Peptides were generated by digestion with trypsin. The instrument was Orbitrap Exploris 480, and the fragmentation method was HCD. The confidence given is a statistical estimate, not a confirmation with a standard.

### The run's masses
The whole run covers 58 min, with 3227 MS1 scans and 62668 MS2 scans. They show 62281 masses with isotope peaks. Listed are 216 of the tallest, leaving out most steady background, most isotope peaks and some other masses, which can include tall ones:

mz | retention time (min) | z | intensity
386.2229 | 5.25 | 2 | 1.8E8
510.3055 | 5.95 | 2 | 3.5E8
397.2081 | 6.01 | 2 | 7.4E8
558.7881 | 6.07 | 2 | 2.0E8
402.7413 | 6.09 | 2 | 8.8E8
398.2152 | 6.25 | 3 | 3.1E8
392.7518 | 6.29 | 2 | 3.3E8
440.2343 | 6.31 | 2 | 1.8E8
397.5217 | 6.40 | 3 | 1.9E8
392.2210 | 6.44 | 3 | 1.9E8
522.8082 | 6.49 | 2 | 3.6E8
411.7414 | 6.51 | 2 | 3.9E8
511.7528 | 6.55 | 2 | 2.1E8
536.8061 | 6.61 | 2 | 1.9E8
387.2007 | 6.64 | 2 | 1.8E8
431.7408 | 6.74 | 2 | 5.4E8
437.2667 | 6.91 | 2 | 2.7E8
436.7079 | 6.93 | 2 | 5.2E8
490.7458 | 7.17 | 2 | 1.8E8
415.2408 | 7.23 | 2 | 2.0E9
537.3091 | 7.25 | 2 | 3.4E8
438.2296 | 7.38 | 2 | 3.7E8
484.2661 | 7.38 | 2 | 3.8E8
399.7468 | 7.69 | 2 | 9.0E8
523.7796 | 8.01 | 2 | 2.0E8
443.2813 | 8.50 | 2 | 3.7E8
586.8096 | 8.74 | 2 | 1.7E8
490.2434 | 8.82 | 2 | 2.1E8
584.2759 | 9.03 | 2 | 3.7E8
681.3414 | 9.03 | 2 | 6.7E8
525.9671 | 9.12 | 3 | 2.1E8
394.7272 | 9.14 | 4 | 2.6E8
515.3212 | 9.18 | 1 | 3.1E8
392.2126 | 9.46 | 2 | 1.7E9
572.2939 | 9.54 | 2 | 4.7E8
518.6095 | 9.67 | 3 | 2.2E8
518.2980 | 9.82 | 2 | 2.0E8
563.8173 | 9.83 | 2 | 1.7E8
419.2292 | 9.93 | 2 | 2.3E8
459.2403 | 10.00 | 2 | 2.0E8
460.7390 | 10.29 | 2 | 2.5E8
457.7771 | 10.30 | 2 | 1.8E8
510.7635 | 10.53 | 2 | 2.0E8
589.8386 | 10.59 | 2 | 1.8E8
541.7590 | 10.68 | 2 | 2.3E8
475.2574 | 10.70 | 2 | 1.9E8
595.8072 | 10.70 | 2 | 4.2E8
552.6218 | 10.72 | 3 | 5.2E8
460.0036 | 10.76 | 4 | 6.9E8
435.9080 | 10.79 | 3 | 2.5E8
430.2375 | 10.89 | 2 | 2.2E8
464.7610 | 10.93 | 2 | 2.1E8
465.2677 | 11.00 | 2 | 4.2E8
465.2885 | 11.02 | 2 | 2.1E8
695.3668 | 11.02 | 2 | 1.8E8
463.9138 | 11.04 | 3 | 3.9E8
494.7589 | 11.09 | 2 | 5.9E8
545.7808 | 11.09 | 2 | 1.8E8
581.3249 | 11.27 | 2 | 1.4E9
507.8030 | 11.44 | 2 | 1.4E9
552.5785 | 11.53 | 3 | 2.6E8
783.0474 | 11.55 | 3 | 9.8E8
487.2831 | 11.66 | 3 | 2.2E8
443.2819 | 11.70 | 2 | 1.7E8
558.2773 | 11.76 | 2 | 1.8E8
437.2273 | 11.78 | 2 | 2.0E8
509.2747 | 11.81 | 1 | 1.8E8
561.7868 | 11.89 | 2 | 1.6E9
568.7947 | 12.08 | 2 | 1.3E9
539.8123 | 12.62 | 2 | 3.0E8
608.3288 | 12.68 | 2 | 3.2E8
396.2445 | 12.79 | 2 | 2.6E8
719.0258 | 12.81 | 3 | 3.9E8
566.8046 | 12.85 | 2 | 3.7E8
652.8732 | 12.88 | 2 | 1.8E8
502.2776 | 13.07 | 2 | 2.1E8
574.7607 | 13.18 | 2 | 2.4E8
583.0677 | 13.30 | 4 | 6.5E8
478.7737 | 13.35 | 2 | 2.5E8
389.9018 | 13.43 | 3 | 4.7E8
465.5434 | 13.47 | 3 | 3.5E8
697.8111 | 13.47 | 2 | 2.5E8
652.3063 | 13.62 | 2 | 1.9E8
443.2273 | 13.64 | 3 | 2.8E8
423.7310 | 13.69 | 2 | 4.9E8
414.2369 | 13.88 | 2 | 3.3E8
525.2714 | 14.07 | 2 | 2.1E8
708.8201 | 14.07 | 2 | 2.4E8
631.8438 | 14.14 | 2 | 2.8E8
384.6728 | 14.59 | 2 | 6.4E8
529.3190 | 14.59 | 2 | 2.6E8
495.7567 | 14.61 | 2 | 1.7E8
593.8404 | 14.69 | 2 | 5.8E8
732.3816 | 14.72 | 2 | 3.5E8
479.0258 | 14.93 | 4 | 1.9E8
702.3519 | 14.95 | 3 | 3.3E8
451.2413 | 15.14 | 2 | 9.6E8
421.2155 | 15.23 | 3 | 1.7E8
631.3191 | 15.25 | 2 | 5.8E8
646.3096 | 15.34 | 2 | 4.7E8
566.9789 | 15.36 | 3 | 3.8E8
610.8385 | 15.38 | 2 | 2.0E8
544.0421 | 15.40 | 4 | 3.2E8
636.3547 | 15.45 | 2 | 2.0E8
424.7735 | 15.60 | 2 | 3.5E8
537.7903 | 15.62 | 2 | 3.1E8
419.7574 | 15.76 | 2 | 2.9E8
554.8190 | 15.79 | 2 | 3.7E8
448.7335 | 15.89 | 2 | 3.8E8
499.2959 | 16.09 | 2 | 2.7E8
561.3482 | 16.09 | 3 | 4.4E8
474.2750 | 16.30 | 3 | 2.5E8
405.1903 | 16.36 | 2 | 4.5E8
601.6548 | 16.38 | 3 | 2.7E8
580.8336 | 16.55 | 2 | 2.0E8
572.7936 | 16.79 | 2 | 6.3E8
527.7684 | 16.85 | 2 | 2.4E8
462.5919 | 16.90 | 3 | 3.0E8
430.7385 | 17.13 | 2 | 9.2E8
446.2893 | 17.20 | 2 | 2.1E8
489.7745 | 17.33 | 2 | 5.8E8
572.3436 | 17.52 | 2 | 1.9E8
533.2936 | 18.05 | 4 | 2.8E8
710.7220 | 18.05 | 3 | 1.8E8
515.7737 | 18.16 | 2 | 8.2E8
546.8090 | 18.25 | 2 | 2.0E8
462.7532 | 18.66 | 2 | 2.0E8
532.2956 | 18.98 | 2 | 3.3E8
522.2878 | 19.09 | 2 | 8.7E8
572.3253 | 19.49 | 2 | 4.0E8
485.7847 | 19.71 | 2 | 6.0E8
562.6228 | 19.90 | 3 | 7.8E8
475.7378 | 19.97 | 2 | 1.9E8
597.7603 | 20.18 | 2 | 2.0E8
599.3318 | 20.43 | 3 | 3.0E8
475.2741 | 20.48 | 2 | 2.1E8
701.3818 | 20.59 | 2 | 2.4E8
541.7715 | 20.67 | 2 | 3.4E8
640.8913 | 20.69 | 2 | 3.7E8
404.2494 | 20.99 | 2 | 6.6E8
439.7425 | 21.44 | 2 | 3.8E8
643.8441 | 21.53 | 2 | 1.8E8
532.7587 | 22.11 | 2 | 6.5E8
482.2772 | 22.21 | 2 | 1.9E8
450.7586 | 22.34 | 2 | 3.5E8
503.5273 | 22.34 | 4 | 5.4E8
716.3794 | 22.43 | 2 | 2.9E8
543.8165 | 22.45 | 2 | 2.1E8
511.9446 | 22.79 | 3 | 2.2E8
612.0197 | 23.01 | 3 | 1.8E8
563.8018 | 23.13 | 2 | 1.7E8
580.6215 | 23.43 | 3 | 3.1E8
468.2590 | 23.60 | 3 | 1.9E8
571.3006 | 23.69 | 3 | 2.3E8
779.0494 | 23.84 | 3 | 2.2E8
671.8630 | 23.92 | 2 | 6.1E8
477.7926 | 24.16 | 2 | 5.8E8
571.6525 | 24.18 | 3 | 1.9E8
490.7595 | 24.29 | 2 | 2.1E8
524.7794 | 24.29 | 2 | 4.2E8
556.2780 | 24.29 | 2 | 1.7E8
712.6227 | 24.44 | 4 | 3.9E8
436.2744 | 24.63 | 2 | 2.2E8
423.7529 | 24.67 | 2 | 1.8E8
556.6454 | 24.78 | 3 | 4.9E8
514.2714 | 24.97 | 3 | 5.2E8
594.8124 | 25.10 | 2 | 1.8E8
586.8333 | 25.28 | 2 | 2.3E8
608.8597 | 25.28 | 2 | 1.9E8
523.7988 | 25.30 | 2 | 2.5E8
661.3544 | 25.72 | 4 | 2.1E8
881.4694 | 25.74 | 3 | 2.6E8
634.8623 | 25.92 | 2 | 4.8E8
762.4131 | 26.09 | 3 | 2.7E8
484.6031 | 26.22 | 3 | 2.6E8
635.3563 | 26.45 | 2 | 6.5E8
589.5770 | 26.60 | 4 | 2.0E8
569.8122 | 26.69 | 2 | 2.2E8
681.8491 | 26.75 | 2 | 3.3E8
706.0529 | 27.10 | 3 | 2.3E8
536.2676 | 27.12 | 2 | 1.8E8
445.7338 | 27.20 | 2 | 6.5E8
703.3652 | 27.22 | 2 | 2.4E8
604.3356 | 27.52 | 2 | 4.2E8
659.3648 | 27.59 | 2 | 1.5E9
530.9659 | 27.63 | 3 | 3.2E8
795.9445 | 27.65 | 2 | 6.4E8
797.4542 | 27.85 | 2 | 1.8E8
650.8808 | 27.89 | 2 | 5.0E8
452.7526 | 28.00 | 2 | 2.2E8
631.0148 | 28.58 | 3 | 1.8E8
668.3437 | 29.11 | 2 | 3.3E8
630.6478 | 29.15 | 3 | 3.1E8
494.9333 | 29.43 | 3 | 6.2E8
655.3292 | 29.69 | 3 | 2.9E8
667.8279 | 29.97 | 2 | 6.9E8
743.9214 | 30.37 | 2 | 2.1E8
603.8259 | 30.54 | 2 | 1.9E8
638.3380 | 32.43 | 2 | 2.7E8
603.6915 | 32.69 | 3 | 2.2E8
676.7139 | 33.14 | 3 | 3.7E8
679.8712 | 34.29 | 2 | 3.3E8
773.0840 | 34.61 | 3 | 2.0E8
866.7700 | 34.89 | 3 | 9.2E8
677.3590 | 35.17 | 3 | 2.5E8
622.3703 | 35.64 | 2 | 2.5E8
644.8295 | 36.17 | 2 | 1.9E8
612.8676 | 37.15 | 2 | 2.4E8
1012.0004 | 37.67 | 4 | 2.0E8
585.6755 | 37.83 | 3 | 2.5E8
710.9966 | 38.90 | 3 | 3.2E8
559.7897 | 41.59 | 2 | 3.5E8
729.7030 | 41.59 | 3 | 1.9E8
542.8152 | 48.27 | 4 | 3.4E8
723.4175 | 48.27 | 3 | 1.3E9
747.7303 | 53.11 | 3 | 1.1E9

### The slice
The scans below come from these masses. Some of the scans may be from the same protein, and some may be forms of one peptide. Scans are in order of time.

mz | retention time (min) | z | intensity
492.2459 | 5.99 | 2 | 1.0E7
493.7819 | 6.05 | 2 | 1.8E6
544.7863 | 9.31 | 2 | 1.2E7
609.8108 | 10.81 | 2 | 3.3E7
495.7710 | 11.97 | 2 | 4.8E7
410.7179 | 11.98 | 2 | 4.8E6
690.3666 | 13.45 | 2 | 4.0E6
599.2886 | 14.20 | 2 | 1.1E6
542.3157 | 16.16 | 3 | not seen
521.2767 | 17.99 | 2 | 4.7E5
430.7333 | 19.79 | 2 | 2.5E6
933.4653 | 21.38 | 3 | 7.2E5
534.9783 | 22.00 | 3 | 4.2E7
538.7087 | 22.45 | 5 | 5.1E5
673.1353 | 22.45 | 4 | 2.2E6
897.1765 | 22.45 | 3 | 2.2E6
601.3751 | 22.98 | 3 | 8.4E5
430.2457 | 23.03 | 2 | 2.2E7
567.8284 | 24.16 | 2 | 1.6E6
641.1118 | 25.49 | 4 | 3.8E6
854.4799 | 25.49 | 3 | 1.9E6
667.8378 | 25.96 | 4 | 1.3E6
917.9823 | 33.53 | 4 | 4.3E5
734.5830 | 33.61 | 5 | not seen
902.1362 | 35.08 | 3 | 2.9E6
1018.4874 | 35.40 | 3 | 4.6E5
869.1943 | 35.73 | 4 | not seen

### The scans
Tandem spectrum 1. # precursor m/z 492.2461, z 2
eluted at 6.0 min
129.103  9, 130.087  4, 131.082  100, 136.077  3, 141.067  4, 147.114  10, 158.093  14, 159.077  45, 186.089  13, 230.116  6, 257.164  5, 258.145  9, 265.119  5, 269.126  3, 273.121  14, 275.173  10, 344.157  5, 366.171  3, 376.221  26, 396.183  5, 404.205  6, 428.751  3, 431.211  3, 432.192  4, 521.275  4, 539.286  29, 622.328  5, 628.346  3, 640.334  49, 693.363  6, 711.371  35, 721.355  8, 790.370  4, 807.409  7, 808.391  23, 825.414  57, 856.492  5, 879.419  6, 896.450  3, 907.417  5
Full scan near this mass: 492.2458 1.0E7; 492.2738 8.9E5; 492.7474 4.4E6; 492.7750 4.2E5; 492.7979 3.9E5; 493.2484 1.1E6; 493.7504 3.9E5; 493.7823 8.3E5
Assigned peaks: {"147.11": "y1 +K", "275.17": "y2 +Q", "376.22": "y3 +T", "539.29": "y4 +Y", "640.33": "y5 +T", "711.37": "y6 +A", "825.41": "y7 +N", "896.45": "y8 +A", "159.08": "b2 +SA", "273.12": "b3 +N", "344.16": "b4 +A", "129.10": "y1-H2O", "130.09": "y1-NH3", "257.16": "y2-H2O", "258.15": "y2-NH3", "521.28": "y4-H2O", "622.33": "y5-H2O", "693.36": "y6-H2O", "807.41": "y7-H2O", "808.39": "y7-NH3", "404.21": "y7-H2O 2+", "879.42": "y8-NH3", "141.07": "b2-H2O", "131.08": "a2", "158.09": "int(AN-CO)", "186.09": "int(AN)", "230.12": "int(TQ)", "265.12": "int(TY)", "136.08": "immonium Y"}
Suggested sequence: SANATYTQK
Estimated probability: 99%
Source protein: Lipoprotein (C3Y92_02590, A0A4P6HIH3, Solidesulfovibrio carbinolicus)

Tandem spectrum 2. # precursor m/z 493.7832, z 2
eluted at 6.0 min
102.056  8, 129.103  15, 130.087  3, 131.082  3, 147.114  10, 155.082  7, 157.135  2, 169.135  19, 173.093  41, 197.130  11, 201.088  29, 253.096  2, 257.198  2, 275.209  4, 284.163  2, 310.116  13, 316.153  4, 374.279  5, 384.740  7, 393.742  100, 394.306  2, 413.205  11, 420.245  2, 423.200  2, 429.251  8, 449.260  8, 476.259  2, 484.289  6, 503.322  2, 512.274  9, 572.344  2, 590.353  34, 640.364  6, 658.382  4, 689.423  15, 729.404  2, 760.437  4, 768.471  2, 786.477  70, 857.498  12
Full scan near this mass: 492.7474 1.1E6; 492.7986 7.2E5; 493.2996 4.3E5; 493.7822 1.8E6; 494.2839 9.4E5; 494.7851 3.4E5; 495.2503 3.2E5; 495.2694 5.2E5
Assigned peaks: {"147.11": "y1 +K", "275.21": "y2 +K", "374.28": "y3 +V", "503.32": "y4 +E", "590.35": "y5 +S", "689.42": "y6 +V", "786.48": "y7 +P", "393.74": "y7 2+", "201.09": "b2 +AE", "129.10": "y1-H2O", "130.09": "y1-NH3", "257.20": "y2-H2O", "572.34": "y5-H2O", "768.47": "y7-H2O", "384.74": "y7-H2O 2+", "449.26": "y8-H2O 2+", "173.09": "a2", "169.14": "int(PV-CO)", "197.13": "int(PV)", "284.16": "int(PVS)", "316.15": "int(VSE)", "413.21": "int(EPVS)", "512.27": "int(PVSEV)", "102.06": "immonium E"}
Suggested sequence: AEPVSEVKK
Estimated probability: 99%
Source protein: Lipoprotein (C3Y92_02590, A0A4P6HIH3, Solidesulfovibrio carbinolicus)

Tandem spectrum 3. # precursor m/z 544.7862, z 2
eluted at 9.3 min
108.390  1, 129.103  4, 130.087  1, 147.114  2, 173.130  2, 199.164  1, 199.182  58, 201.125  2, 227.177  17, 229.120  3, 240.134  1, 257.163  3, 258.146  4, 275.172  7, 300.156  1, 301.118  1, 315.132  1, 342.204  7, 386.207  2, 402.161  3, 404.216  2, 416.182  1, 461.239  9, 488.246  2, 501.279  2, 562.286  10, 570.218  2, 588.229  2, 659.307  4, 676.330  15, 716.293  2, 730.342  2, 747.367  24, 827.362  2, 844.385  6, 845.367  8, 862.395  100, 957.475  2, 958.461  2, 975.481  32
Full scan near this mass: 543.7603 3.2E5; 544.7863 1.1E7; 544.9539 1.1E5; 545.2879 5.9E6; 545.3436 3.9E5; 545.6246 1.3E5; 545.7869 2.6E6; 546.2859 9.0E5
Assigned peaks: {"147.11": "y1 +K", "275.17": "y2 +Q", "404.22": "y3 +E", "461.24": "y4 +G", "562.29": "y5 +T", "676.33": "y6 +N", "747.37": "y7 +A", "862.40": "y8 +D", "975.48": "y9 +L", "488.25": "y9 2+", "227.18": "b2 +IL", "342.20": "b3 +D", "129.10": "y1-H2O", "130.09": "y1-NH3", "257.16": "y2-H2O", "258.15": "y2-NH3", "386.21": "y3-H2O", "659.31": "y6-NH3", "730.34": "y7-NH3", "844.39": "y8-H2O", "845.37": "y8-NH3", "957.48": "y9-H2O", "958.46": "y9-NH3", "199.18": "a2", "201.13": "int(LD-CO)", "229.12": "int(LD)", "300.16": "int(LDA)", "301.12": "int(DAN)", "315.13": "int(GEQ)", "416.18": "int(TGEQ)"}
Suggested sequence: ILDANTGEQK
Estimated probability: 99%
Source protein: Lipoprotein (C3Y92_02590, A0A4P6HIH3, Solidesulfovibrio carbinolicus)

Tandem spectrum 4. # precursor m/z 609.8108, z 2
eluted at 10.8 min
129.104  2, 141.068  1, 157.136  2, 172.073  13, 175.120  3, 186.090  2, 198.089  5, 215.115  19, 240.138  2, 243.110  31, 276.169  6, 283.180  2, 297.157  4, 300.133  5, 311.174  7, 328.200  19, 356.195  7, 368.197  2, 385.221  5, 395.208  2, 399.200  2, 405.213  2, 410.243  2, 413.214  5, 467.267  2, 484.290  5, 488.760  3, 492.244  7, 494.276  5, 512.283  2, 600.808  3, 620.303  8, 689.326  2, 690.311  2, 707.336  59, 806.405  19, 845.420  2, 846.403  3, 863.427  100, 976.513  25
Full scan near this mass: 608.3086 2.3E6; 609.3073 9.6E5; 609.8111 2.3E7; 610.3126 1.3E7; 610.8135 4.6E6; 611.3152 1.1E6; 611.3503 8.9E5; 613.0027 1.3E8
Assigned peaks: {"175.12": "y1 +R", "276.17": "y2 +T", "405.21": "y3 +E", "492.24": "y4 +S", "620.30": "y5 +Q", "707.34": "y6 +S", "806.41": "y7 +V", "863.43": "y8 +G", "976.51": "y9 +L", "488.76": "y9 2+", "172.07": "b3 +GGG", "243.11": "b4 +A", "356.20": "b5 +L", "413.21": "b6 +G", "512.28": "b7 +V", "689.33": "y6-H2O", "690.31": "y6-NH3", "845.42": "y8-H2O", "846.40": "y8-NH3", "395.21": "b6-H2O", "494.28": "b7-H2O", "215.12": "a4", "328.20": "a5", "385.22": "a6", "484.29": "a7", "600.81": "prec-H2O 2+", "186.09": "int(GGA)"}
Suggested sequence: GGGALGVSQSETR
Estimated probability: 99%
Source protein: Lipoprotein (C3Y92_02590, A0A4P6HIH3, Solidesulfovibrio carbinolicus)

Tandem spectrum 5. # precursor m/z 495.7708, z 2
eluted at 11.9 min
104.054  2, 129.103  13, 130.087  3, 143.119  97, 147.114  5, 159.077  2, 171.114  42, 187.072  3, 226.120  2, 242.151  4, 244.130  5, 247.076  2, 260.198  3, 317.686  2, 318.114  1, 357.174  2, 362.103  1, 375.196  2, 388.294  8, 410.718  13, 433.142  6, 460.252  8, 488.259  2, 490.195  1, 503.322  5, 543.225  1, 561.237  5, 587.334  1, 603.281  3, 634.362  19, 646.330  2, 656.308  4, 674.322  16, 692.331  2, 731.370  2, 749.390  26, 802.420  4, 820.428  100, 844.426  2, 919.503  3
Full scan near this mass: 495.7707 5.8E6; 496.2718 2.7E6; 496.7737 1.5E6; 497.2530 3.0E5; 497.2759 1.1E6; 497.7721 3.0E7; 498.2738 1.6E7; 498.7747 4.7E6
Assigned peaks: {"147.11": "y1 +K", "260.20": "y2 +L", "388.29": "y3 +K", "503.32": "y4 +D", "634.36": "y5 +M", "317.69": "y5 2+", "749.39": "y6 +D", "375.20": "y6 2+", "820.43": "y7 +A", "410.72": "y7 2+", "919.50": "y8 +V", "460.25": "y8 2+", "171.11": "b2 +AV", "242.15": "b3 +A", "844.43": "b8", "129.10": "y1-H2O", "130.09": "y1-NH3", "802.42": "y7-H2O", "143.12": "a2", "159.08": "int(AD-CO)", "187.07": "int(AD)", "244.13": "int(DK)", "247.08": "int(DM)", "318.11": "int(ADM)", "362.10": "int(DMD)", "433.14": "int(ADMD)", "488.26": "int(MDKL)", "104.05": "immonium M"}
Suggested sequence: AVADMDKLK
Estimated probability: 99%
Source protein: Lipoprotein (C3Y92_02590, A0A4P6HIH3, Solidesulfovibrio carbinolicus)

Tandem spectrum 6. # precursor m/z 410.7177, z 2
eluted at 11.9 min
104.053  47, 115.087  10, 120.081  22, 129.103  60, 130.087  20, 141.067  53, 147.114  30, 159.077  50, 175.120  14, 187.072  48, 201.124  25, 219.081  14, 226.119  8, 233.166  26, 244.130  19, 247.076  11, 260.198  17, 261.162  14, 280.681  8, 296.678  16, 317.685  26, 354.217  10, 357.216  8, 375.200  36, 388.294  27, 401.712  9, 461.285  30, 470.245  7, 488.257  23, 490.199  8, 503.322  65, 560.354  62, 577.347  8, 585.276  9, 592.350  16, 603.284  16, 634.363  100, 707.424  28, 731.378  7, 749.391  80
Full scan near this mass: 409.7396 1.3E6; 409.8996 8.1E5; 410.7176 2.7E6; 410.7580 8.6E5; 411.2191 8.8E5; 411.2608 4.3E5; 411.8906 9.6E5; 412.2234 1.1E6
Against scan 5, the neutral mass is about 170.11 Da lighter. The two peak together, so the shorter may have broken off the longer in the ion source. Recurring here: scan 5's y1, y2, y3, y4, y5, y5 2+, y6 and y6 2+.
Assigned peaks: {"147.11": "y1 +K", "260.20": "y2 +L", "388.29": "y3 +K", "503.32": "y4 +D", "634.36": "y5 +M", "317.69": "y5 2+", "749.39": "y6 +D", "375.20": "y6 2+", "187.07": "b2 +AD", "129.10": "y1-H2O", "130.09": "y1-NH3", "731.38": "y6-H2O", "159.08": "a2", "401.71": "prec-H2O 2+", "219.08": "int(DM-CO)", "244.13": "int(DK)", "247.08": "int(DM)", "357.22": "int(DKL)", "488.26": "int(MDKL)", "490.20": "int(DMDK)", "104.05": "immonium M"}
Suggested sequence: ADMDKLK
Estimated probability: 99%
Source protein: Lipoprotein (C3Y92_02590, A0A4P6HIH3, Solidesulfovibrio carbinolicus)

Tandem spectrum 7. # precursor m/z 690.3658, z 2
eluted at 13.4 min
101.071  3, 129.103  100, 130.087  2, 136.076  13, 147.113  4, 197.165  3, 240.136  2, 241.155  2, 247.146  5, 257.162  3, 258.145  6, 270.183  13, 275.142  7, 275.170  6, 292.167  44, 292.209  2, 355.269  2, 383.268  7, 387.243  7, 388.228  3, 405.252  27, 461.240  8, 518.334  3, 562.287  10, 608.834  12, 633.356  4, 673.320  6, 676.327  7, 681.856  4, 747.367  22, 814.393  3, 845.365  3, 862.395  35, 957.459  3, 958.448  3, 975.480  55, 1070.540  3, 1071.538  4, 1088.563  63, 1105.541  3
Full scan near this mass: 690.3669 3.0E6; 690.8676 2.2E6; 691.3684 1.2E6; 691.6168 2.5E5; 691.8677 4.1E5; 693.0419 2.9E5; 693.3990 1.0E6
Compared with scan 3, the neutral mass is about 291.16 Da heavier. Recurring here: that scan's y1, y2, y4, y5, y6, y7, y8 and y9. Shifted by that mass: scan 3's b2 to 518.33 (b4 here), b3 to 633.36 (b5 here).
Assigned peaks: {"147.11": "y1 +K", "275.17": "y2 +Q", "461.24": "y4 +GE", "562.29": "y5 +T", "676.33": "y6 +N", "747.37": "y7 +A", "862.40": "y8 +D", "975.48": "y9 +L", "1088.56": "y10 +I", "608.83": "y11 2+ +K", "292.17": "b2 +YK", "405.25": "b3 +I", "518.33": "b4 +L", "633.36": "b5 +D", "129.10": "y1-H2O", "130.09": "y1-NH3", "257.16": "y2-H2O", "258.15": "y2-NH3", "845.37": "y8-NH3", "957.46": "y9-H2O", "958.45": "y9-NH3", "1070.54": "y10-H2O", "1071.54": "y10-NH3", "275.14": "b2-NH3", "387.24": "b3-H2O", "388.23": "b3-NH3", "681.86": "prec-NH3 2+", "355.27": "int(KIL)", "101.07": "immonium Q", "136.08": "immonium Y"}
Suggested sequence: YKILDANTGEQK
Estimated probability: 99%
Source protein: Lipoprotein (C3Y92_02590, A0A4P6HIH3, Solidesulfovibrio carbinolicus)

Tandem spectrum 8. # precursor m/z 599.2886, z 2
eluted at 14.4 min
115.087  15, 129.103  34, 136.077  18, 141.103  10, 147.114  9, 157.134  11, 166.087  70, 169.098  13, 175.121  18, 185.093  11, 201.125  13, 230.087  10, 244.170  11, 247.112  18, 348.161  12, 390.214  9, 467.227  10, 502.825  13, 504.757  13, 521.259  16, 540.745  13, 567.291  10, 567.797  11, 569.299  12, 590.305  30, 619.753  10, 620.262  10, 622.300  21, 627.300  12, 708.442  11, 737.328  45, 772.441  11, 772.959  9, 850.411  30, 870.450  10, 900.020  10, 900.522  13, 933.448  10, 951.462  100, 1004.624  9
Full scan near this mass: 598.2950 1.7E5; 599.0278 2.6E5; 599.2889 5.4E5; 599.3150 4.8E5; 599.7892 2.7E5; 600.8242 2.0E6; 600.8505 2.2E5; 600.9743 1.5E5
Assigned peaks: {"175.12": "y1 +R", "390.21": "y3 +SQ", "521.26": "y4 +M", "622.30": "y5 +T", "737.33": "y6 +D", "850.41": "y7 +L", "951.46": "y8 +T", "247.11": "b2 +VM[Oxidation]", "348.16": "b3 +T", "933.45": "y8-H2O", "467.23": "y8-H2O 2+", "540.75": "y9-H2O 2+", "567.29": "prec-CH4SO 2+", "567.80": "prec-CH4SO 2+ isotope"}
Suggested sequence: VM[Oxidation]TLDTMSQR
Estimated probability: 99%
Source protein: Lipoprotein (C3Y92_02590, A0A4P6HIH3, Solidesulfovibrio carbinolicus)

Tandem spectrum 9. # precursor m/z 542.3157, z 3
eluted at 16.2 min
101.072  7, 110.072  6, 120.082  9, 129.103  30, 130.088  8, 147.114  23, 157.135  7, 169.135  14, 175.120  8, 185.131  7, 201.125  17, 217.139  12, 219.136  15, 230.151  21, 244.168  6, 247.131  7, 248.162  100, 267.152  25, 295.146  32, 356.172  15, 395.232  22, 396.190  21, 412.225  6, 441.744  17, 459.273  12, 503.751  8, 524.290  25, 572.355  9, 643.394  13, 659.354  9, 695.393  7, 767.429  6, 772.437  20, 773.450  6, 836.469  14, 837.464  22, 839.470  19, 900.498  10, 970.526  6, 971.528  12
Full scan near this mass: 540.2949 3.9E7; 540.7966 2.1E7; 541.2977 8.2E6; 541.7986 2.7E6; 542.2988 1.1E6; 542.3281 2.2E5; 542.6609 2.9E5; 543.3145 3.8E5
Assigned peaks: -
Suggested sequence: no reliable match

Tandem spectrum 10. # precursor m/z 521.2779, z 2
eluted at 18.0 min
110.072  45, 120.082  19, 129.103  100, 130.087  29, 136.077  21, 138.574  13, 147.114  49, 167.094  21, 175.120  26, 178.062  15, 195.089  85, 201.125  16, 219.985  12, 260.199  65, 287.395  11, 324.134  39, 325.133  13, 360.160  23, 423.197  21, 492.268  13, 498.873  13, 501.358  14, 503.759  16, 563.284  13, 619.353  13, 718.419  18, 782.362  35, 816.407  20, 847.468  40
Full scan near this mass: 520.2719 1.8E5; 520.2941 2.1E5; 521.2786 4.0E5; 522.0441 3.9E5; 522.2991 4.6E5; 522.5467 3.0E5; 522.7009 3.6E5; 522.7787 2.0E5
Assigned peaks: {"147.11": "y1 +K", "260.20": "y2 +L", "619.35": "y5 +MLD", "718.42": "y6 +V", "847.47": "y7 +E", "195.09": "b2 +GH", "324.13": "b3 +E", "423.20": "b4 +V", "782.36": "b7 +MLD", "129.10": "y1-H2O", "130.09": "y1-NH3", "167.09": "a2", "360.16": "int(EVM)", "110.07": "immonium H"}
Suggested sequence: GHEVMLDLK
Estimated probability: 99%
Source protein: Orotidine 5'-phosphate decarboxylase (pyrF, A0A4P6HJK1, Solidesulfovibrio carbinolicus)

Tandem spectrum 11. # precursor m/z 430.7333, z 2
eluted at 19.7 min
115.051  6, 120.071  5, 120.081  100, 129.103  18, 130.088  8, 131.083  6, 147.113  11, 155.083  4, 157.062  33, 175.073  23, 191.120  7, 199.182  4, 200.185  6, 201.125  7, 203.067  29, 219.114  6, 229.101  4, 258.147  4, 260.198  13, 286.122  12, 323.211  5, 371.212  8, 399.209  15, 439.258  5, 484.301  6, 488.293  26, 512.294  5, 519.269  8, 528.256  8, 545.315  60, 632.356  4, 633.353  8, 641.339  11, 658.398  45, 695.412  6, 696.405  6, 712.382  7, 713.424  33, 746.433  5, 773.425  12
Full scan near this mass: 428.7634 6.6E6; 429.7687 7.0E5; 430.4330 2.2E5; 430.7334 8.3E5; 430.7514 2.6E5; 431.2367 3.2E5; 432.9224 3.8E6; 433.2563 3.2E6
Assigned peaks: {"147.11": "y1 +K", "260.20": "y2 +L", "488.29": "y4 +PM", "545.32": "y5 +G", "658.40": "y6 +L", "773.43": "y7 +D", "203.07": "b2 +SD", "129.10": "y1-H2O", "130.09": "y1-NH3", "175.07": "a2", "286.12": "int(GPM)", "399.21": "int(LGPM)"}
Suggested sequence: SDLGPMLK
Estimated probability: 99%
Source protein: Lipoprotein (C3Y92_02590, A0A4P6HIH3, Solidesulfovibrio carbinolicus)

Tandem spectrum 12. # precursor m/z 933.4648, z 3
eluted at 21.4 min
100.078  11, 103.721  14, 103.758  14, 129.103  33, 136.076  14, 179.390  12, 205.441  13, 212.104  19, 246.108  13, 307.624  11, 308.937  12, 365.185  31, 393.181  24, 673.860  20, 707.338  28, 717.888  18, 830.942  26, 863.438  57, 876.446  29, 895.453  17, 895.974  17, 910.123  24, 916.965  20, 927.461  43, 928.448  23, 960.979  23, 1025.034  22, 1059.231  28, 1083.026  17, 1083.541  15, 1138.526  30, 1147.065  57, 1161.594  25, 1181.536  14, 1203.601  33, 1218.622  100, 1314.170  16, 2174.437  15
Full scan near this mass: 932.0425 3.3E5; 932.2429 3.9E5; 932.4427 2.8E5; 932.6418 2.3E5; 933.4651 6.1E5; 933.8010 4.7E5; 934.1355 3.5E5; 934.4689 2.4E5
Assigned peaks: {"707.34": "y6", "863.44": "y8 +GV", "1161.59": "y12", "1218.62": "y13 +G", "673.86": "y14 2+ +K", "830.94": "y17 2+ +INS", "895.45": "y18 2+ +E", "960.98": "y19 2+ +M", "1025.03": "y20 2+ +K", "1147.07": "y22 2+ +ED", "1203.60": "y23 2+ +I", "393.18": "b4", "1138.53": "b10", "212.10": "b3-H2O", "365.19": "a4", "927.46": "prec-H2O 3+", "136.08": "immonium Y"}
Suggested sequence: ATGYIEDKMEINSKGGGALGVSQSETR
Estimated probability: 90%
Source protein: Lipoprotein (C3Y92_02590, A0A4P6HIH3, Solidesulfovibrio carbinolicus)

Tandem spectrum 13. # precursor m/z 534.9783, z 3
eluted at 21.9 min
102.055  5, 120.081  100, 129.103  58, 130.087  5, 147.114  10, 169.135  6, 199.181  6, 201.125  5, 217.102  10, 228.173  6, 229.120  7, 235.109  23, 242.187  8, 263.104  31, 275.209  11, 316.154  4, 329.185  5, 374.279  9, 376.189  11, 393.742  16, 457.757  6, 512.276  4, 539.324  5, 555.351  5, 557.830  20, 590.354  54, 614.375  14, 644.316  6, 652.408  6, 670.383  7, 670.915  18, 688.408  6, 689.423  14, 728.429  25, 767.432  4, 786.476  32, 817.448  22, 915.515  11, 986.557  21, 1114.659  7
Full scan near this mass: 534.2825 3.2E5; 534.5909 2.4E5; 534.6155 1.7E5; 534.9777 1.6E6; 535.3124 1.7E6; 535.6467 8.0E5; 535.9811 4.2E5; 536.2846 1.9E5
Relative to scan 2, the neutral mass is about 616.36 Da heavier. The peaks in common include that scan's y1, y2, y3, y5, y6, y7 and y7 2+. Moved by the same mass: that scan's b2 to 817.45 (b7 here).
Assigned peaks: {"147.11": "y1 +K", "275.21": "y2 +K", "374.28": "y3 +V", "590.35": "y5 +SE", "689.42": "y6 +V", "786.48": "y7 +P", "393.74": "y7 2+", "915.52": "y8 +E", "986.56": "y9 +A", "1114.66": "y10 +K", "557.83": "y10 2+", "614.38": "y11 2+ +L", "670.92": "y12 2+ +I", "728.43": "y13 2+ +D", "263.10": "b2 +FD", "376.19": "b3 +I", "688.41": "b6 +LKA", "817.45": "b7 +E", "457.76": "b8 2+ +P", "129.10": "y1-H2O", "130.09": "y1-NH3", "235.11": "a2", "201.13": "int(DI-CO)", "228.17": "int(VK)", "229.12": "int(DI)", "242.19": "int(LK)", "316.15": "int(VSE)", "329.19": "int(KAE)", "512.28": "int(PVSEV)", "102.06": "immonium E", "120.08": "immonium F"}
Suggested sequence: FDILKAEPVSEVKK
Estimated probability: 99%
Source protein: Lipoprotein (C3Y92_02590, A0A4P6HIH3, Solidesulfovibrio carbinolicus)

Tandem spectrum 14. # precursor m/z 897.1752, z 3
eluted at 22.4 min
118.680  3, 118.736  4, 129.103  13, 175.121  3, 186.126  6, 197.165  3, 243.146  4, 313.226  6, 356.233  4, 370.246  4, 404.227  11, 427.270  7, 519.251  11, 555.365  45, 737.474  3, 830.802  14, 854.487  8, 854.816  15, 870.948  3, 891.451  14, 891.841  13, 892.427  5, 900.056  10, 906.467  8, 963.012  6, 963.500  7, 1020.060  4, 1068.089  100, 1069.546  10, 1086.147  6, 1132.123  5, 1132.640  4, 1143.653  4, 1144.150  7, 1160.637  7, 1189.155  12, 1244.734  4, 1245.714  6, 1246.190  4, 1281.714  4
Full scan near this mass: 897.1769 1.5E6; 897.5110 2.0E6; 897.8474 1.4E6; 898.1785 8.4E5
Assigned peaks: {"175.12": "y1 +R", "404.23": "y3 +QT", "519.25": "y4 +D", "870.95": "y16 2+", "906.47": "y17 2+ +A", "963.01": "y18 2+ +I", "1068.09": "y20 2+ +PI", "1132.12": "y21 2+ +K", "1160.64": "y22 2+ +G", "1189.16": "y23 2+ +G", "1245.71": "y24 2+ +L", "830.80": "y24 3+", "313.23": "b3 +KAL", "370.25": "b4 +G", "427.27": "b5 +G", "555.37": "b6 +K", "737.47": "b15 2+", "900.06": "b18 2+ +PLD", "1086.15": "b22 2+", "1143.65": "b23 2+ +D", "186.13": "int(GK)", "243.15": "int(GGK)", "356.23": "int(LGGK)", "1144.15": "b23 2+ isotope"}
Suggested sequence: KALGGKPIIATPGIRPLDSVADDQTR
Estimated probability: 90%
Source protein: Orotidine 5'-phosphate decarboxylase (pyrF, A0A4P6HJK1, Solidesulfovibrio carbinolicus)

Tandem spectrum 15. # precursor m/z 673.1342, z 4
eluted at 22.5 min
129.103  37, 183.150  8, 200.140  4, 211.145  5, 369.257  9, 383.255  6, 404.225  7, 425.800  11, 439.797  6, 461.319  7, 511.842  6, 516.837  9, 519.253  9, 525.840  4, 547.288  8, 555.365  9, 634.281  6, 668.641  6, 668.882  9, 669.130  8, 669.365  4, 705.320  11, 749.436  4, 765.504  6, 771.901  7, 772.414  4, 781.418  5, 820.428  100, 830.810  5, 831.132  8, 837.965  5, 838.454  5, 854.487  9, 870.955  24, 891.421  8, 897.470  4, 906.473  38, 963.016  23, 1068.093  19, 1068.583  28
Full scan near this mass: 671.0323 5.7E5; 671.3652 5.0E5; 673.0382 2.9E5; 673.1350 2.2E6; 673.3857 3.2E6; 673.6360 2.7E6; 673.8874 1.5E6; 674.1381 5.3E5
Same neutral mass as scan 14, at another charge and at about the same time. The peaks in common include that scan's b6, y3, y4, y16 2+, y17 2+, y18 2+ and y20 2+.
Assigned peaks: {"404.23": "y3 +QTR", "519.25": "y4 +D", "634.28": "y5 +D", "705.32": "y6 +A", "891.42": "y8 +SV", "771.90": "y14 2+", "820.43": "y15 2+ +P", "547.29": "y15 3+", "870.96": "y16 2+ +T", "906.47": "y17 2+ +A", "963.02": "y18 2+ +I", "1068.09": "y20 2+ +PI", "854.49": "y25 3+", "200.14": "b2 +KA", "555.37": "b6", "765.50": "b8 +PI", "383.26": "b8 2+", "439.80": "b9 2+ +I", "525.84": "b11 2+ +AT", "897.47": "y17-H2O 2+", "516.84": "b11-H2O 2+", "668.88": "prec-NH3 4+", "183.15": "int(PI-CO)", "211.15": "int(PI)", "669.13": "prec-NH3 4+ isotope"}
Suggested sequence: KALGGKPIIATPGIRPLDSVADDQTR
Estimated probability: 99%
Source protein: Orotidine 5'-phosphate decarboxylase (pyrF, A0A4P6HJK1, Solidesulfovibrio carbinolicus)

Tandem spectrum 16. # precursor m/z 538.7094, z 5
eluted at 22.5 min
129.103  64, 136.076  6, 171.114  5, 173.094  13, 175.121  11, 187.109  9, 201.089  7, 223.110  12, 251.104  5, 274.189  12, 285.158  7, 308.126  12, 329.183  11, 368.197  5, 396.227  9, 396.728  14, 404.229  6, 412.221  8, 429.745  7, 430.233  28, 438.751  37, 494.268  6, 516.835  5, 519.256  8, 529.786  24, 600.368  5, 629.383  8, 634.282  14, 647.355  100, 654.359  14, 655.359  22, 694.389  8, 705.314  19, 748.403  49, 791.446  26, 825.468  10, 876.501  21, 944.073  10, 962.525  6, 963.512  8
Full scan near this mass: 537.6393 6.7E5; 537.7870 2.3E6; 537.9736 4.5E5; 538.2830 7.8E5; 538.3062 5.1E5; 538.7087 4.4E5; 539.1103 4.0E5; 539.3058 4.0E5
Same neutral mass and time as scan 15, whose y3, y4, y5 and y6 recur. So it is probably the same peptide, though this scan can't settle it alone.
Assigned peaks: -
Suggested sequence: no peptide assigned

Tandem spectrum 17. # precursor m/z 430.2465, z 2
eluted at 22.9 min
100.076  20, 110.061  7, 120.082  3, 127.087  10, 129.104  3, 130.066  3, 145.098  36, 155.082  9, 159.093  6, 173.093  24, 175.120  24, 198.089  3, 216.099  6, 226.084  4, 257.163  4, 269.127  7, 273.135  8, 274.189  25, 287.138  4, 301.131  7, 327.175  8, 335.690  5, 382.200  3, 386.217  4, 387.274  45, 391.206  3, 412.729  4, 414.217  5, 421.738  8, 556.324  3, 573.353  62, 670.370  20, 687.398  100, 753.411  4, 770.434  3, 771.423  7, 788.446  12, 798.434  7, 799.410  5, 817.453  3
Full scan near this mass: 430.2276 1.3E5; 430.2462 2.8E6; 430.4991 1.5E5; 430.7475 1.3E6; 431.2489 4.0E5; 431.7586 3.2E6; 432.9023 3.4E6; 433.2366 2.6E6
Assigned peaks: {"175.12": "y1 +R", "274.19": "y2 +V", "387.27": "y3 +L", "573.35": "y4 +W", "687.40": "y5 +N", "788.45": "y6 +T", "173.09": "b2 +AT", "287.14": "b3 +N", "257.16": "y2-NH3", "556.32": "y4-NH3", "670.37": "y5-NH3", "335.69": "y5-NH3 2+", "770.43": "y6-H2O", "771.42": "y6-NH3", "386.22": "y6-NH3 2+", "155.08": "b2-H2O", "269.13": "b3-H2O", "145.10": "a2", "198.09": "int(TN-H2O)", "216.10": "int(TN)", "273.14": "int(NW-CO)", "301.13": "int(NW)", "414.22": "int(NWL)", "159.09": "immonium W"}
Suggested sequence: ATNWLVR
Estimated probability: 99%
Source protein: Lipoprotein (C3Y92_02590, A0A4P6HIH3, Solidesulfovibrio carbinolicus)

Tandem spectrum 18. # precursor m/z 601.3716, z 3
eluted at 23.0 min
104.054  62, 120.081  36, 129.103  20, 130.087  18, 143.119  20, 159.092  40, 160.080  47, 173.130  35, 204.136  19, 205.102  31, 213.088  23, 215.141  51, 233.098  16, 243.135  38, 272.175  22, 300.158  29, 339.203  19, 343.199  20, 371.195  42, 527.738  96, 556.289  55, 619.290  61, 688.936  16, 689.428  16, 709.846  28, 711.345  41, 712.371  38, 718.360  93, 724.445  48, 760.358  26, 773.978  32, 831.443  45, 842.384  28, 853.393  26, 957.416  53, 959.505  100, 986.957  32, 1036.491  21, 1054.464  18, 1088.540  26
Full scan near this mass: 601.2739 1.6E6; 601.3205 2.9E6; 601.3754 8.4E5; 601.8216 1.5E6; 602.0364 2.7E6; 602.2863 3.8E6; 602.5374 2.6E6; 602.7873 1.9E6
Assigned peaks: {"724.45": "y14 2+", "773.98": "y15 2+ +V", "129.10": "y1-H2O", "130.09": "y1-NH3"}
Suggested sequence: AAIVAGATHIIIGRPITK
Estimated probability: 60%
Other possibilities: something unlisted (confidence 40%)
Source protein: Orotidine 5'-phosphate decarboxylase (pyrF, A0A4P6HJK1, Solidesulfovibrio carbinolicus), if the peptide is right
Probably co-isolated: FPDMSQAYSR, 2+, precursor 601.27. Ions: y6 711.35, y7 842.38, y8 957.42, y9 1054.46

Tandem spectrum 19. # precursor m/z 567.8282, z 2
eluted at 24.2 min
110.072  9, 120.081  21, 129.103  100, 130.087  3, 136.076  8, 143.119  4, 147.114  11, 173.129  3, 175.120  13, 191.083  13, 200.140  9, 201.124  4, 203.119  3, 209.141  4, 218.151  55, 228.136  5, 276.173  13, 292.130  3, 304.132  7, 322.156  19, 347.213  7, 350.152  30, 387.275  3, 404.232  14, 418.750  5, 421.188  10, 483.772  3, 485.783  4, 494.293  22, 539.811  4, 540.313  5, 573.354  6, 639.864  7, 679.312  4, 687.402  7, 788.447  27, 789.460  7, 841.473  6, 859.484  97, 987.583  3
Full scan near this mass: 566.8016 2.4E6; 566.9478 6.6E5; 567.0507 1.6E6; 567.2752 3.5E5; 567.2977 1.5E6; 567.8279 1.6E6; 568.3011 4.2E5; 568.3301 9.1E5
Against scan 17, the neutral mass is about 275.16 Da heavier. The peaks in common include scan 17's y1, y3, y4, y5 and y6.
Assigned peaks: {"175.12": "y1 +R", "387.28": "y3 +LV", "573.35": "y4 +W", "687.40": "y5 +N", "788.45": "y6 +T", "859.48": "y7 +A", "987.58": "y8 +K", "494.29": "y8 2+", "276.17": "b2 +FK", "347.21": "b3 +A", "841.47": "y7-H2O", "485.78": "y8-NH3 2+", "120.08": "immonium F"}
Suggested sequence: FKATNWLVR
Estimated probability: 99%
Source protein: Lipoprotein (C3Y92_02590, A0A4P6HIH3, Solidesulfovibrio carbinolicus)

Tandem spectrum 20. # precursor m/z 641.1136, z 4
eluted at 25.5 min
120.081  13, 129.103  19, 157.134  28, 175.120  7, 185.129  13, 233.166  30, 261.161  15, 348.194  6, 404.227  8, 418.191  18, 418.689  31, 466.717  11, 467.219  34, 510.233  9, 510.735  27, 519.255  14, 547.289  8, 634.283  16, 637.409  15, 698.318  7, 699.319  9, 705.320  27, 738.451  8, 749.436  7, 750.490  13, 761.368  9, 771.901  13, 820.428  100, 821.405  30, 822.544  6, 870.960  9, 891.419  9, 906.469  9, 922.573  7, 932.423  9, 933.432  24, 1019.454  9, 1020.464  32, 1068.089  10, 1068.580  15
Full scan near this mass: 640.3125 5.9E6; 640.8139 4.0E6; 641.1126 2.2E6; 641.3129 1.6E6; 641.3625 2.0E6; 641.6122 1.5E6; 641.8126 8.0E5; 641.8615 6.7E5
Against scan 14, this peptide measures about 128.08 Da lighter. The peaks in common include that scan's y1, y3, y4, y16 2+, y17 2+ and y20 2+.
Assigned peaks: {"175.12": "y1 +R", "404.23": "y3 +QT", "519.26": "y4 +D", "634.28": "y5 +D", "705.32": "y6 +A", "891.42": "y8 +SV", "771.90": "y14 2+", "820.43": "y15 2+ +P", "547.29": "y15 3+", "870.96": "y16 2+ +T", "906.47": "y17 2+ +A", "1068.09": "y20 2+ +PII", "185.13": "b2 +AL", "637.41": "b7", "750.49": "b8 +I", "922.57": "b10 +AT", "157.13": "a2"}
Suggested sequence: ALGGKPIIATPGIRPLDSVADDQTR
Estimated probability: 99%
Source protein: Orotidine 5'-phosphate decarboxylase (pyrF, A0A4P6HJK1, Solidesulfovibrio carbinolicus)

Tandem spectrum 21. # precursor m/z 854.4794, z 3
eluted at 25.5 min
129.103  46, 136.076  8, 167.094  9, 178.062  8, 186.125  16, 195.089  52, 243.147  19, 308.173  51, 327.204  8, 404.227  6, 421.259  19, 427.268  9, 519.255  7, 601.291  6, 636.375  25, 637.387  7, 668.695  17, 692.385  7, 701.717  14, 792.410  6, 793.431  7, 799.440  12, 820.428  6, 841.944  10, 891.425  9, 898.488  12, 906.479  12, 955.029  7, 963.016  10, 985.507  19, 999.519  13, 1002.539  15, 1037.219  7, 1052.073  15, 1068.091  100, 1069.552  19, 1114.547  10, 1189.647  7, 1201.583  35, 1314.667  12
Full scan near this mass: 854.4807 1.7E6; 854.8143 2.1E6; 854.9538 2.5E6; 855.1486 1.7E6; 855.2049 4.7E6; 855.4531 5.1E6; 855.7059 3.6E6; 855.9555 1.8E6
Same neutral mass as scan 20, at another charge and at about the same time. The peaks in common include scan 20's y3, y4, y8, y15 2+, y17 2+ and y20 2+.
Assigned peaks: {"404.23": "y3 +QTR", "519.26": "y4 +D", "891.43": "y8", "820.43": "y15 2+", "906.48": "y17 2+ +AT", "963.02": "y18 2+ +I", "1068.09": "y20 2+ +PI", "427.27": "b5", "243.15": "int(GGK)"}
Suggested sequence: ALGGKPIIATPGIRPLDSVADDQTR
Estimated probability: 90%
Source protein: Orotidine 5'-phosphate decarboxylase (pyrF, A0A4P6HJK1, Solidesulfovibrio carbinolicus)

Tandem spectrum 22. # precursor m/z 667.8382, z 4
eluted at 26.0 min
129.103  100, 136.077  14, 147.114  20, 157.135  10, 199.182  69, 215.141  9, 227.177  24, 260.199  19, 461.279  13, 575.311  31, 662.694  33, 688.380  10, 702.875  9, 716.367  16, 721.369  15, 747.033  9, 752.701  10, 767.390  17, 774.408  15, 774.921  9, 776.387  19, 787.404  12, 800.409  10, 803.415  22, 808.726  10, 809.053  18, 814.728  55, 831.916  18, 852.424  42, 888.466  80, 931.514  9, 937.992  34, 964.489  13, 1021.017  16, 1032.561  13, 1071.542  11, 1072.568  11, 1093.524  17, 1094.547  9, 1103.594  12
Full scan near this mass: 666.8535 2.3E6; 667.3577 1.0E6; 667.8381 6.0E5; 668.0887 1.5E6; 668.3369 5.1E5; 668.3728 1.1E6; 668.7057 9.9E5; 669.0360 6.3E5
Assigned peaks: {"147.11": "y1 +K", "461.28": "y4 +INS", "721.37": "y6 +ME", "964.49": "y8 +DK", "1093.52": "y9 +E", "1021.02": "y18 2+", "1071.54": "y19 2+ +T", "752.70": "y20 3+ +N", "776.39": "y21 3+ +A", "814.73": "y22 3+ +D", "852.42": "y23 3+ +L", "227.18": "b2 +IL", "129.10": "y1-H2O", "199.18": "a2", "136.08": "immonium Y"}
Suggested sequence: ILDANTGEQKATGYIEDKMEINSK
Estimated probability: 90%
Source protein: Lipoprotein (C3Y92_02590, A0A4P6HIH3, Solidesulfovibrio carbinolicus)

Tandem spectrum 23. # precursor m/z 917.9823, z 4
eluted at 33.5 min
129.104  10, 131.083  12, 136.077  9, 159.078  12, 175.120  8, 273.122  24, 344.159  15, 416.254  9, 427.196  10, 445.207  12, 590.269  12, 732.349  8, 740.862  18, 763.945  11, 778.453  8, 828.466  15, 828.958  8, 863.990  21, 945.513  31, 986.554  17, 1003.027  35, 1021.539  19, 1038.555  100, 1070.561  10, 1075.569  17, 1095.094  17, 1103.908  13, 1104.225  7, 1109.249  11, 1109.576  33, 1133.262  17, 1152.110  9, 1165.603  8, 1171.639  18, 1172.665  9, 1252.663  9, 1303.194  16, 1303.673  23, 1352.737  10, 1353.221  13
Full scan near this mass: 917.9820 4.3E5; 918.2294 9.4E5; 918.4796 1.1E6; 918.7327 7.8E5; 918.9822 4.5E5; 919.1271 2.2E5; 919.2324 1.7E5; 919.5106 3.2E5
Against scan 1, the neutral mass is about 2685.42 Da heavier. Shared peaks include scan 1's b2, b3 and b4.
Assigned peaks: {"175.12": "y1 +R", "778.45": "y6", "986.55": "y8 +AH", "763.95": "y13 2+", "828.47": "y14 2+ +E", "863.99": "y15 2+ +A", "945.51": "y16 2+ +Y", "1003.03": "y17 2+ +D", "1038.56": "y18 2+ +A", "1095.09": "y19 2+ +I", "1152.11": "y20 2+ +N", "1252.66": "y22 2+ +SN", "1303.19": "y23 2+ +T", "1075.57": "y28 3+", "1109.25": "y29 3+ +T", "159.08": "b2 +SA", "273.12": "b3 +N", "344.16": "b4 +A", "445.21": "b5 +T", "1165.60": "b11", "740.86": "b14 2+ +SNN", "427.20": "b5-H2O", "590.27": "b6-H2O", "732.35": "b14-NH3 2+", "131.08": "a2", "416.25": "int(KVTS)", "136.08": "immonium Y", "1109.58": "y29 3+ isotope"}
Suggested sequence: SANATYTQKVTSNNIADYAELELGKAHYVVLER
Estimated probability: 90%
Source protein: Lipoprotein (C3Y92_02590, A0A4P6HIH3, Solidesulfovibrio carbinolicus)

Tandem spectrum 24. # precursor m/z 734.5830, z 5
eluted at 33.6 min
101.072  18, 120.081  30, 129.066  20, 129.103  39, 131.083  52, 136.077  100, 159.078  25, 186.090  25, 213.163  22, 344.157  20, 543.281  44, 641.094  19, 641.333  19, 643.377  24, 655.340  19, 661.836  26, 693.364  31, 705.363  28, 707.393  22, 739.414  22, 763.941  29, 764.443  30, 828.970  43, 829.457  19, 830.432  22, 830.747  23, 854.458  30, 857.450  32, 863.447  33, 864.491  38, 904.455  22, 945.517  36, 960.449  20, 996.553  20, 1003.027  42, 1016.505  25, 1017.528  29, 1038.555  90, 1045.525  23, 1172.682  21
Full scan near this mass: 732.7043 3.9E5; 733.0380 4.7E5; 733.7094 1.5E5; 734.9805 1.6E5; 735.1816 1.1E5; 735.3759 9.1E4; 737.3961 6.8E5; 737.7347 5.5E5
Same neutral mass as scan 23, at another charge and at about the same time. Shared peaks include scan 23's b2, b4, y13 2+, y16 2+, y17 2+ and y18 2+.
Assigned peaks: {"707.39": "y12 2+", "763.94": "y13 2+ +L", "945.52": "y16 2+ +YAE", "1003.03": "y17 2+ +D", "1038.56": "y18 2+ +A", "159.08": "b2 +SA", "344.16": "b4 +NA", "131.08": "a2", "101.07": "immonium Q", "136.08": "immonium Y", "764.44": "y13 2+ isotope"}
Suggested sequence: SANATYTQKVTSNNIADYAELELGKAHYVVLER
Estimated probability: 60%
Other possibilities: something unlisted (confidence 40%)
Source protein: Lipoprotein (C3Y92_02590, A0A4P6HIH3, Solidesulfovibrio carbinolicus), if the peptide is right

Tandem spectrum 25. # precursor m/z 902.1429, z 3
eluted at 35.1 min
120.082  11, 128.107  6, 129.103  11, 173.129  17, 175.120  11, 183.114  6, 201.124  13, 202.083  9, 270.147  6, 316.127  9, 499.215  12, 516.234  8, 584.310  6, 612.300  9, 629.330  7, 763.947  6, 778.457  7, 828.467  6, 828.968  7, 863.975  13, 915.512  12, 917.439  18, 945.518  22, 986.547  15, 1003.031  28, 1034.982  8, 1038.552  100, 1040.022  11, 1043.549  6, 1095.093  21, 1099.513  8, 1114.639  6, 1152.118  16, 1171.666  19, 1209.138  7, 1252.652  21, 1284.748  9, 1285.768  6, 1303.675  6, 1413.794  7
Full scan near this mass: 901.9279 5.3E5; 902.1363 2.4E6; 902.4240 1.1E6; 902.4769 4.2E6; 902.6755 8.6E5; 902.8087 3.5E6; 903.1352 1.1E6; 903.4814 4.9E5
Against scan 23, the neutral mass is about 964.49 Da lighter. Shared peaks include scan 23's y14 2+, y15 2+, y16 2+, y17 2+, y18 2+, y19 2+, y20 2+ and y22 2+.
Assigned peaks: {"175.12": "y1 +R", "778.46": "y6", "915.51": "y7 +H", "986.55": "y8 +A", "1114.64": "y9 +K", "1171.67": "y10 +G", "1284.75": "y11 +L", "1413.79": "y12 +E", "763.95": "y13 2+ +L", "828.47": "y14 2+ +E", "863.98": "y15 2+ +A", "945.52": "y16 2+ +Y", "1003.03": "y17 2+ +D", "1038.55": "y18 2+ +A", "1095.09": "y19 2+ +I", "1152.12": "y20 2+ +N", "1209.14": "y21 2+ +N", "1252.65": "y22 2+ +S", "201.12": "b2 +VT", "629.33": "b6", "183.11": "b2-H2O", "270.15": "b3-H2O", "499.22": "b5-NH3", "612.30": "b6-NH3", "173.13": "a2", "202.08": "int(SN)", "316.13": "int(SNN)", "828.97": "y14 2+ isotope"}
Suggested sequence: VTSNNIADYAELELGKAHYVVLER
Estimated probability: 99%
Source protein: Lipoprotein (C3Y92_02590, A0A4P6HIH3, Solidesulfovibrio carbinolicus)

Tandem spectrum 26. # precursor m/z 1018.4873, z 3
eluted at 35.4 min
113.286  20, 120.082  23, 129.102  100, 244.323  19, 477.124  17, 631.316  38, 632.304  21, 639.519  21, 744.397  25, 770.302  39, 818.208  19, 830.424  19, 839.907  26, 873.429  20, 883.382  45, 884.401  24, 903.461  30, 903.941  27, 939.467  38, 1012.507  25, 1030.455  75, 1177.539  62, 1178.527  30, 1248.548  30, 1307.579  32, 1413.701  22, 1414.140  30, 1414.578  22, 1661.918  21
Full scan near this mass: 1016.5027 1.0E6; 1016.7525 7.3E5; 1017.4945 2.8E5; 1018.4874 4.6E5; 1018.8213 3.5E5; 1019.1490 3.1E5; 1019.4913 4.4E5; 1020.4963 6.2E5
Assigned peaks: -
Suggested sequence: no reliable match

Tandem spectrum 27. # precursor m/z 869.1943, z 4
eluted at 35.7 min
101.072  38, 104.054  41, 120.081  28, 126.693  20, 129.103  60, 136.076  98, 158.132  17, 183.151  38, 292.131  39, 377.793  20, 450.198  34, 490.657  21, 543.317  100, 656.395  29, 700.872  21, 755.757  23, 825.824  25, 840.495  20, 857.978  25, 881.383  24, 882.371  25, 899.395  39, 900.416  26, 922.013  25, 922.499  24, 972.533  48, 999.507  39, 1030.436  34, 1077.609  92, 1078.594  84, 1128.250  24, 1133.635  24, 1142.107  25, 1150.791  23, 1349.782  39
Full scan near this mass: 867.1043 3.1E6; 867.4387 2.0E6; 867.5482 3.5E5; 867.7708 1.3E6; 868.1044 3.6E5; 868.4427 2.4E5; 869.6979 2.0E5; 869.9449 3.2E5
Assigned peaks: {"543.32": "y5", "656.40": "y6 +I", "1349.78": "y13", "840.50": "y16 2+ +SDK", "922.01": "y17 2+ +Y", "972.53": "y18 2+ +T", "1077.61": "y20 2+ +PI", "882.37": "b9", "129.10": "y1-H2O", "101.07": "immonium Q", "104.05": "immonium M", "136.08": "immonium Y"}
Suggested sequence: [Gln->pyro-Glu]-QANEAADQAM[Oxidation]YQPITYSDKPGPMLVVIPGEIK
Estimated probability: 60%
Other possibilities: something unlisted (confidence 40%)
Source protein: Lipoprotein (C3Y92_02590, A0A4P6HIH3, Solidesulfovibrio carbinolicus), if the peptide is right

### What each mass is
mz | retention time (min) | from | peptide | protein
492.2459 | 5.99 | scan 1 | SANATYTQK | Lipoprotein (A0A4P6HIH3)
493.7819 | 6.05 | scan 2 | AEPVSEVKK | Lipoprotein (A0A4P6HIH3)
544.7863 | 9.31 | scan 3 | ILDANTGEQK | Lipoprotein (A0A4P6HIH3)
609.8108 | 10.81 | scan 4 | GGGALGVSQSETR | Lipoprotein (A0A4P6HIH3)
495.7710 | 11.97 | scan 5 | AVADMDKLK | Lipoprotein (A0A4P6HIH3)
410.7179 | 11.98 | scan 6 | ADMDKLK | Lipoprotein (A0A4P6HIH3)
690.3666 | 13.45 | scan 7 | YKILDANTGEQK | Lipoprotein (A0A4P6HIH3)
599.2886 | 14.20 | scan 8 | VM[Oxidation]TLDTMSQR | Lipoprotein (A0A4P6HIH3)
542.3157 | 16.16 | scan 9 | not assigned | -
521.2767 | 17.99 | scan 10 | GHEVMLDLK | pyrF
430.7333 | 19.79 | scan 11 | SDLGPMLK | Lipoprotein (A0A4P6HIH3)
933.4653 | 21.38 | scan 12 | ATGYIEDKMEINSKGGGALGVSQSETR | Lipoprotein (A0A4P6HIH3)
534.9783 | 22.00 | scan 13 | FDILKAEPVSEVKK | Lipoprotein (A0A4P6HIH3)
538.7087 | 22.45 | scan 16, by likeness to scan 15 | KALGGKPIIATPGIRPLDSVADDQTR | pyrF
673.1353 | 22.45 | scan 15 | KALGGKPIIATPGIRPLDSVADDQTR | pyrF
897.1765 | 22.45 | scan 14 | KALGGKPIIATPGIRPLDSVADDQTR | pyrF
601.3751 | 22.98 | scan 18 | AAIVAGATHIIIGRPITK (uncertain) | pyrF, if the peptide is right
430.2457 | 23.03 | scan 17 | ATNWLVR | Lipoprotein (A0A4P6HIH3)
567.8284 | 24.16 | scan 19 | FKATNWLVR | Lipoprotein (A0A4P6HIH3)
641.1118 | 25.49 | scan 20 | ALGGKPIIATPGIRPLDSVADDQTR | pyrF
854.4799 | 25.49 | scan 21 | ALGGKPIIATPGIRPLDSVADDQTR | pyrF
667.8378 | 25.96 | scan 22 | ILDANTGEQKATGYIEDKMEINSK | Lipoprotein (A0A4P6HIH3)
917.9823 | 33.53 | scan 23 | SANATYTQKVTSNNIADYAELELGKAHYVVLER | Lipoprotein (A0A4P6HIH3)
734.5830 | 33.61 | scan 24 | SANATYTQKVTSNNIADYAELELGKAHYVVLER (uncertain) | Lipoprotein (A0A4P6HIH3), if the peptide is right
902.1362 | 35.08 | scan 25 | VTSNNIADYAELELGKAHYVVLER | Lipoprotein (A0A4P6HIH3)
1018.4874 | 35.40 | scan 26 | not assigned | -
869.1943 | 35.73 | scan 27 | [Gln->pyro-Glu]-QANEAADQAM[Oxidation]YQPITYSDKPGPMLVVIPGEIK (uncertain) | Lipoprotein (A0A4P6HIH3), if the peptide is right

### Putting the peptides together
- Scans 1, 2, 3, 4, 5, 6, 7, 8, 11, 12, 13, 17, 19, 22, 23 and 25: 16 peptides of Lipoprotein (C3Y92_02590, A0A4P6HIH3, Solidesulfovibrio carbinolicus). These scans cover residues 61-101, 123-145, 190-238 and 243-251 of its 251 residues. Scans 24 and 27 may belong here too.
- Scans 10, 14, 15, 20 and 21: 3 peptides of Orotidine 5'-phosphate decarboxylase (pyrF, A0A4P6HJK1, Solidesulfovibrio carbinolicus). These scans cover residues 58-66 and 164-189 of its 228 residues. Scan 18 may belong here too.